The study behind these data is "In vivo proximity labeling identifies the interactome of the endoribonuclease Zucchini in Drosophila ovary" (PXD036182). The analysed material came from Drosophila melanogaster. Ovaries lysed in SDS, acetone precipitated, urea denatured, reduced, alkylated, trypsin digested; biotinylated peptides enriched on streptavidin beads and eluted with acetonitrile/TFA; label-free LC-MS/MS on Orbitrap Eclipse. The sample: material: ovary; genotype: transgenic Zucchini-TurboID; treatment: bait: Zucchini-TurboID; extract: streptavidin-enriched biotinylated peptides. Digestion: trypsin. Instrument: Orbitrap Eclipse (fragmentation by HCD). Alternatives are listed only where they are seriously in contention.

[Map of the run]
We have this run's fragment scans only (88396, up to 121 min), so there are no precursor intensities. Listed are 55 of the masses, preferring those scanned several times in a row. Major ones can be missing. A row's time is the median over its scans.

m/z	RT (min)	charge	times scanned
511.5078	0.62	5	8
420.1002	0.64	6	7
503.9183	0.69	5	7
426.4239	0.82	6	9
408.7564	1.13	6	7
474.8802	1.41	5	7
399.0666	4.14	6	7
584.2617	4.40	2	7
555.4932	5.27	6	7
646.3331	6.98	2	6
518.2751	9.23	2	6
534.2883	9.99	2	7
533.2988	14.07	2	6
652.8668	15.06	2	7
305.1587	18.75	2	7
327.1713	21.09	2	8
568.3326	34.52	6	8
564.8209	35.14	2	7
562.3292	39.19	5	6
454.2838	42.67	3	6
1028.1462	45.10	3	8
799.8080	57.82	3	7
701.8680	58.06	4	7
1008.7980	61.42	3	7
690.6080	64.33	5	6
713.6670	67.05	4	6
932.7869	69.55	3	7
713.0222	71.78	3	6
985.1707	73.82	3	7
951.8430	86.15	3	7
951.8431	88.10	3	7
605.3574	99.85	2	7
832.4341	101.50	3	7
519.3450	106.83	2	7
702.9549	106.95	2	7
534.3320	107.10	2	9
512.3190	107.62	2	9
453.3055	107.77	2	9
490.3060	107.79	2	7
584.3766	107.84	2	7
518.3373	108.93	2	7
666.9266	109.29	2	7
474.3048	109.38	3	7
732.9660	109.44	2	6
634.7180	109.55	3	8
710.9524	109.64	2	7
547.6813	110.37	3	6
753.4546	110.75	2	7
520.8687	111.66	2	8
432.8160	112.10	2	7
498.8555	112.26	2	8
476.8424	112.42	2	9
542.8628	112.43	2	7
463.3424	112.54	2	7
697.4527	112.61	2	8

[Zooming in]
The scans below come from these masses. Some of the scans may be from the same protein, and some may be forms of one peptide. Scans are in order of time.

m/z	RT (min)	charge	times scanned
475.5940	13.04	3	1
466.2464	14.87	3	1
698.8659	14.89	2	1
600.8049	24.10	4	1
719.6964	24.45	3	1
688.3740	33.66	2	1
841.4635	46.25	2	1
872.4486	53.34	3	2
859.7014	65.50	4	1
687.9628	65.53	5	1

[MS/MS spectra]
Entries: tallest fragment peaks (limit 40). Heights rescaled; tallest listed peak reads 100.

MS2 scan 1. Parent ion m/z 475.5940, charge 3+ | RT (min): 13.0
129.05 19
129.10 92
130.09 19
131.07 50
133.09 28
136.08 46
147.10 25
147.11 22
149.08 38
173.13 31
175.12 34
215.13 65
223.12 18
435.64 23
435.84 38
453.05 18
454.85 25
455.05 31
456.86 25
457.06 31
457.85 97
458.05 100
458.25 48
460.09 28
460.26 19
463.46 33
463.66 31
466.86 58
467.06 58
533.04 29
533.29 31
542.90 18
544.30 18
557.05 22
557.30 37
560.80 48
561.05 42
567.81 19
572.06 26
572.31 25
Best hit: not identified

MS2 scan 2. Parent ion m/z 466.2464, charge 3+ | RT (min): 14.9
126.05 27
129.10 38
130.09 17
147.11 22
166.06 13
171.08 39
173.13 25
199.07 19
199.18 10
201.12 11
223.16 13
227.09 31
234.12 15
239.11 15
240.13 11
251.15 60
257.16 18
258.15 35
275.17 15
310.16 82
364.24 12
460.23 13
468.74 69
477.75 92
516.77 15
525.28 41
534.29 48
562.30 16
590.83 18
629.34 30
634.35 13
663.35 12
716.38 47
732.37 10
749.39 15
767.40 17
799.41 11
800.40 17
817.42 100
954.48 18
Best hit: ESLLHTSK(bio)QK
Probability correct: 0.90
Source protein: RE12073p (Trabd, Q9VG01)
Identified fragments:
817.42	y5
477.75	y6++
468.74	y6-H2O++
251.15	int LH
534.29	y7++
716.38	y4
525.28	y7-H2O++
129.10	y1-H2O
258.15	y2-NH3
629.34	y3
173.13	int SL-CO
147.11	y1
199.07	b2-H2O
954.48	y6
590.83	y8++
257.16	y2-H2O
130.09	y1-NH3
800.40	y5-NH3
562.30	b5-H2O
275.17	y2
239.11	int HT
223.16	int LH-CO
634.35	y9++
364.24	int LLH
663.35	b6-H2O
799.41	y5-H2O
201.12	int SL

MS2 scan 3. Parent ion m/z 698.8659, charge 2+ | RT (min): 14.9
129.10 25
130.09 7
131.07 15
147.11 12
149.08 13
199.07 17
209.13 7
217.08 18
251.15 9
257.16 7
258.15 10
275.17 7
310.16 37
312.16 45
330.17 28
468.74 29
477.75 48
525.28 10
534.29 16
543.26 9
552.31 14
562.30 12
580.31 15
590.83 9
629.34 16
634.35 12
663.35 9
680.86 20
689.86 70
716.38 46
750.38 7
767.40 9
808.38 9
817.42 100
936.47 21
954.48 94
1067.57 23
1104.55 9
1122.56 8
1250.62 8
The same neutral mass as scan 2, at another charge and at about the same time. The peaks in common include scan 2's y3, y4, y5, y6, y6++, y7++, y8++ and y9++.
Best hit: ESLLHTSK(bio)QK
Probability correct: 0.90
Source protein: RE12073p (Trabd, Q9VG01)
Identified fragments:
817.42	y5
954.48	y6
689.86	p-H2O++
477.75	y6++
716.38	y4
312.16	b3-H2O
468.74	y6-H2O++
330.17	b3
129.10	y1-H2O
1067.57	y7
936.47	y6-H2O
217.08	b2
199.07	b2-H2O
534.29	y7++
629.34	y3
580.31	b5
552.31	a5
634.35	y9++
147.11	y1
562.30	b5-H2O
258.15	y2-NH3
525.28	y7-H2O++
590.83	y8++
1104.55	b8-H2O
663.35	b6-H2O
543.26	int TSK(bio)
251.15	int LH
1250.62	b9
1122.56	b8
130.09	y1-NH3
750.38	b7-H2O
257.16	y2-H2O
275.17	y2

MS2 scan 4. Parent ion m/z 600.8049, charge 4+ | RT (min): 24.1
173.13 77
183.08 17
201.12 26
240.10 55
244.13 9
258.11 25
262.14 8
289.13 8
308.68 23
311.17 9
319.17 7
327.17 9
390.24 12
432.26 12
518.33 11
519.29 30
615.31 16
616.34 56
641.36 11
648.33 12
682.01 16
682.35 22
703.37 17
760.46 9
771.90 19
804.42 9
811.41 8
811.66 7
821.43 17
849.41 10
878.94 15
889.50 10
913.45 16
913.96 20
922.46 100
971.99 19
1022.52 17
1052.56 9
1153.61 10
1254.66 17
Best hit: (ac)-ASGVTVSDVC(cam)KTTYEEIKKDK
Probability correct: 0.99
Source protein: Cofilin/actin-depolymerizing factor homolog (tsr, P45594)
Identified fragments:
922.46	y15++
173.13	int VT-CO
240.10	b3-H2O
201.12	int VT
258.11	b3
682.35	y17+++ 13C
913.96	y15-H2O++ 13C
971.99	y16++
771.90	y12++
183.08	b2-H2O
821.43	y13++
1254.66	y10
1022.52	y17++
913.45	y15-H2O++
615.31	y15+++
682.01	y17+++
878.94	y14++
390.24	y3
648.33	y16+++
518.33	y4
889.50	y7
1153.61	y9
1052.56	y8
244.13	y2-H2O
760.46	y6
289.13	int C(cam)K
262.14	y2
Looks chimeric with: VAKDVQVQVAKIDVTTSPSLSGR, charge 4, m/z 600.34; its peaks: y3 319.17, y4 432.26, y5 519.29, y6 616.34, b6 641.36, y7 703.37, y8 804.42

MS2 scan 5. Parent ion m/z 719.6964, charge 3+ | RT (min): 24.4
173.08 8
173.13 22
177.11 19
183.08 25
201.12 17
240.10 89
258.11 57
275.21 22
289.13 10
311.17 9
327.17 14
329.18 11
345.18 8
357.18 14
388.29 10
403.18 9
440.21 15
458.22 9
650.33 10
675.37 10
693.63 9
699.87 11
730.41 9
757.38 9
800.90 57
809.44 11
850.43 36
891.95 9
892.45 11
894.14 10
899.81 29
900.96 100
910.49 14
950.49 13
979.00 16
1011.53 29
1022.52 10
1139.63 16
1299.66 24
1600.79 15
Compared with scan 4, the neutral mass is about 243.12 Da lighter. The peaks in common include that scan's b3. Moved by the same mass, divided by the ion's charge: scan 4's y4 to 275.21 (y2 here), y8 to 809.44 (y6 here), y9 to 910.49 (y7 here), y10 to 1011.53 (y8 here), y12++ to 650.33 (y10++ here).
Best hit: (ac)-ASGVTVSDVC(cam)KTTYEEIKK
Probability correct: 0.99
Source protein: Cofilin/actin-depolymerizing factor homolog (tsr, P45594)
Identified fragments:
900.96	y15++
240.10	b3-H2O
800.90	y13++
258.11	b3
850.43	y14++
1011.53	y8
183.08	b2-H2O
1299.66	y10
275.21	y2
173.13	int VT-CO
201.12	int VT
1139.63	y9
979.00	y17++
1600.79	y13
440.21	b5-H2O
910.49	y7
357.18	b4
950.49	y16++
329.18	a4
892.45	y15-NH3++
699.87	y11++
809.44	y6
388.29	y3
1022.52	y18++
289.13	int C(cam)K
650.33	y10++
403.18	int TVSD
757.38	y12++
458.22	b5
891.95	y15-H2O++
345.18	int SGVT

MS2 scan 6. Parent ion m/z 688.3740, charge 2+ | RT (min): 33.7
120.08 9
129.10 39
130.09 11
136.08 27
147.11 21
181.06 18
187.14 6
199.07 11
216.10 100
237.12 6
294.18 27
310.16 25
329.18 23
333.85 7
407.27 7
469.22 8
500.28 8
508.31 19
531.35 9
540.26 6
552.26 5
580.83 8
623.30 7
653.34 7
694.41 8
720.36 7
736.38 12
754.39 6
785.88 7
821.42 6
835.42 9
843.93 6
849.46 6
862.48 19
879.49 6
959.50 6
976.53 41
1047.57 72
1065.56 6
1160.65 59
Best hit: SQLANK(bio)TIFK
Probability correct: 0.90
Source protein: RE12073p (Trabd, Q9VG01)
Identified fragments:
216.10	b2
1047.57	y7
1160.65	y8
976.53	y6
129.10	y1-H2O
294.18	y2
329.18	b3
147.11	y1
508.31	y4
862.48	y5
130.09	y1-NH3
199.07	b2-NH3
120.08	imm F
469.22	int NK(bio)
580.83	y8++
407.27	y3
653.34	int LANK(bio)
540.26	int ANK(bio)
959.50	y6-NH3

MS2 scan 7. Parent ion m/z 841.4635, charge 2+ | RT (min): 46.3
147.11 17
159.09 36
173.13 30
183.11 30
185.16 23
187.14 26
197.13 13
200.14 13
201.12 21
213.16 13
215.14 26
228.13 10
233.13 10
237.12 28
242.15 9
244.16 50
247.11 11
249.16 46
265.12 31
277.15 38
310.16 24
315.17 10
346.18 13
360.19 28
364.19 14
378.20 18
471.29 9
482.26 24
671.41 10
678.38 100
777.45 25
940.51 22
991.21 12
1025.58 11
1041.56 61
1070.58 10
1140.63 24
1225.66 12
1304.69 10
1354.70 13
Best hit: TLLEEAK(bio)SINIPK
Probability correct: 0.90
Source protein: RE12073p (Trabd, Q9VG01)
Identified fragments:
244.16	y2
215.14	b2
187.14	a2
147.11	y1
1354.70	y10
197.13	b2-H2O
1225.66	y9
1025.58	y7
671.41	y6
315.17	int SIN
471.29	y4

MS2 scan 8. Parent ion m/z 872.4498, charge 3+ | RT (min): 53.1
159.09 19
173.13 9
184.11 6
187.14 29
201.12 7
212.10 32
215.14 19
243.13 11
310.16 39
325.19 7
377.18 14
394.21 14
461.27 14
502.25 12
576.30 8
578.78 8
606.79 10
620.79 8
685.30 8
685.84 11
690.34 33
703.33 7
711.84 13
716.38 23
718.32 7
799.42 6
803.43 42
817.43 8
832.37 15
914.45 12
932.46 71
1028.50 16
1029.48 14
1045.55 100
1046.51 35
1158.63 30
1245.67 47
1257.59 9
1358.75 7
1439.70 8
Best hit: TIFK(bio)TDNPNLSIIEINDNSIK
Probability correct: 0.75
Source protein: RE12073p (Trabd, Q9VG01), if the peptide is right
Identified fragments:
1045.55	y9
1245.67	y11
803.43	y7
1046.51	b7
690.34	y6
212.10	int NP
1158.63	y10
187.14	a2
716.38	b4
215.14	b2
1028.50	b7-H2O
461.27	y4
1029.48	b7-NH3
502.25	int FK(bio)
685.84	b10++
243.13	int IE
173.13	int LS-CO
1257.59	b9
620.79	b9-NH3++
685.30	int K(bio)TDN
576.30	y5
1439.70	b11-H2O
817.43	b5
1358.75	y12
201.12	int LS
325.19	int PNL
718.32	int FK(bio)TD
184.11	int NP-CO
799.42	b5-H2O

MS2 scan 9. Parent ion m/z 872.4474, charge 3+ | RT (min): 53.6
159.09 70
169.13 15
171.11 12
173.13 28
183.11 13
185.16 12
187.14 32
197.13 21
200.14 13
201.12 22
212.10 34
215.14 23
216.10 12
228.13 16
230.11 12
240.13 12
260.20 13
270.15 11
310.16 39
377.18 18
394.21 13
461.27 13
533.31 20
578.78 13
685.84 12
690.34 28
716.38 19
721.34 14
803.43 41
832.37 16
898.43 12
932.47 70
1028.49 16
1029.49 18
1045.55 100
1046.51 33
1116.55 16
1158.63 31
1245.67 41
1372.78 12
Best hit: TIFK(bio)TDNPNLSIIEINDNSIK
Probability correct: 0.90
Source protein: RE12073p (Trabd, Q9VG01)
Identified fragments:
1045.55	y9
803.43	y7
1245.67	y11
212.10	int NP
1046.51	b7
187.14	a2
1158.63	y10
173.13	int LS-CO
690.34	y6
215.14	b2
201.12	int LS
197.13	b2-H2O
716.38	b4
1028.49	b7-H2O
228.13	int NL
260.20	y2
183.11	int LS-H2O
200.14	int NL-CO
461.27	y4
685.84	b10++

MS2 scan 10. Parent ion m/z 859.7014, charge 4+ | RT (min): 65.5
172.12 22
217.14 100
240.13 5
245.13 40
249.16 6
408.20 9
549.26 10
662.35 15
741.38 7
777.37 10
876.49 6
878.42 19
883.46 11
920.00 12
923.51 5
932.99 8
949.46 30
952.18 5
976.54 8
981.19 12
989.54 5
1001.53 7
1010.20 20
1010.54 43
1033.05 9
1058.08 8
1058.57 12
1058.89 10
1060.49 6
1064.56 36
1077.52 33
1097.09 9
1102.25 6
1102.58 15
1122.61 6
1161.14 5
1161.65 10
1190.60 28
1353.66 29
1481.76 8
Best hit: MLYSSSFDALKKSLVGVQKYIQATDLSEASR
Probability correct: 0.99
Source protein: Cofilin/actin-depolymerizing factor homolog (tsr, P45594)
Identified fragments:
217.14	a2
1010.54	y28+++ 13C
245.13	b2
1064.56	y29+++
1077.52	y10
949.46	y9
1353.66	y12
1190.60	y11
1010.20	y28+++
878.42	y8
662.35	y6
1102.58	y30+++ 13C
981.19	y27+++
883.46	y16++
1058.89	b29+++
777.37	y7
1161.65	y21++ 13C
549.26	y5
408.20	b3
1033.05	y19++
1097.09	y20++
1481.76	y13
932.99	y17++
741.38	y13++
1102.25	y30+++
1060.49	y10-NH3
1161.14	y21++
952.18	y26+++

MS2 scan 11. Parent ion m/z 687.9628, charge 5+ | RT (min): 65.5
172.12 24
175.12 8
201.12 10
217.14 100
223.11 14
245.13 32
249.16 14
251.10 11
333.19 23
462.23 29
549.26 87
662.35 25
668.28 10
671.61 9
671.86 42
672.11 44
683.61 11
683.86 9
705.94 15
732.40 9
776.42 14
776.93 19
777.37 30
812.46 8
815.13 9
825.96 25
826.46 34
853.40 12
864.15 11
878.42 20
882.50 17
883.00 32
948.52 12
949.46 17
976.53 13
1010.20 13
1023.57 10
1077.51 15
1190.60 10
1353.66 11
The same neutral mass as scan 10, at another charge and at about the same time. Recurring here: that scan's y6, y7, y8, y9, y10, y11, y12 and y28+++.
Best hit: MLYSSSFDALKKSLVGVQKYIQATDLSEASR
Probability correct: 0.90
Source protein: Cofilin/actin-depolymerizing factor homolog (tsr, P45594)
Identified fragments:
217.14	a2
549.26	y5
245.13	b2
777.37	y7
462.23	y4
662.35	y6
333.19	y3
878.42	y8
949.46	y9
1077.51	y10
223.11	y4-NH3++
1010.20	y28+++
1353.66	y12
251.10	int YS
1190.60	y11
201.12	int SL
175.12	y1

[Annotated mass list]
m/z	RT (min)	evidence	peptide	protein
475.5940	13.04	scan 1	unknown	-
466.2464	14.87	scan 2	ESLLHTSK(bio)QK	Trabd
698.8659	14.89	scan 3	ESLLHTSK(bio)QK	Trabd
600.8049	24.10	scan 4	(ac)-ASGVTVSDVC(cam)KTTYEEIKKDK	tsr
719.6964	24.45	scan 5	(ac)-ASGVTVSDVC(cam)KTTYEEIKK	tsr
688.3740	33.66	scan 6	SQLANK(bio)TIFK	Trabd
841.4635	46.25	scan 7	TLLEEAK(bio)SINIPK	Trabd
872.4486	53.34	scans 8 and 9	TIFK(bio)TDNPNLSIIEINDNSIK	Trabd
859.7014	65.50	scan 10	MLYSSSFDALKKSLVGVQKYIQATDLSEASR	tsr
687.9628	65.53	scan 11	MLYSSSFDALKKSLVGVQKYIQATDLSEASR	tsr

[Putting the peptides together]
- Scans 2, 3, 6, 7 and 9: 4 peptides of RE12073p (Trabd, Q9VG01). These scans cover residues 118-144, 182-191 and 299-311 of its 532 residues. Scan 8 may belong here too.
- Scans 4, 5, 10 and 11: 3 peptides of Cofilin/actin-depolymerizing factor homolog (tsr, P45594). These scans cover residues 2-22 and 105-135 of its 148 residues.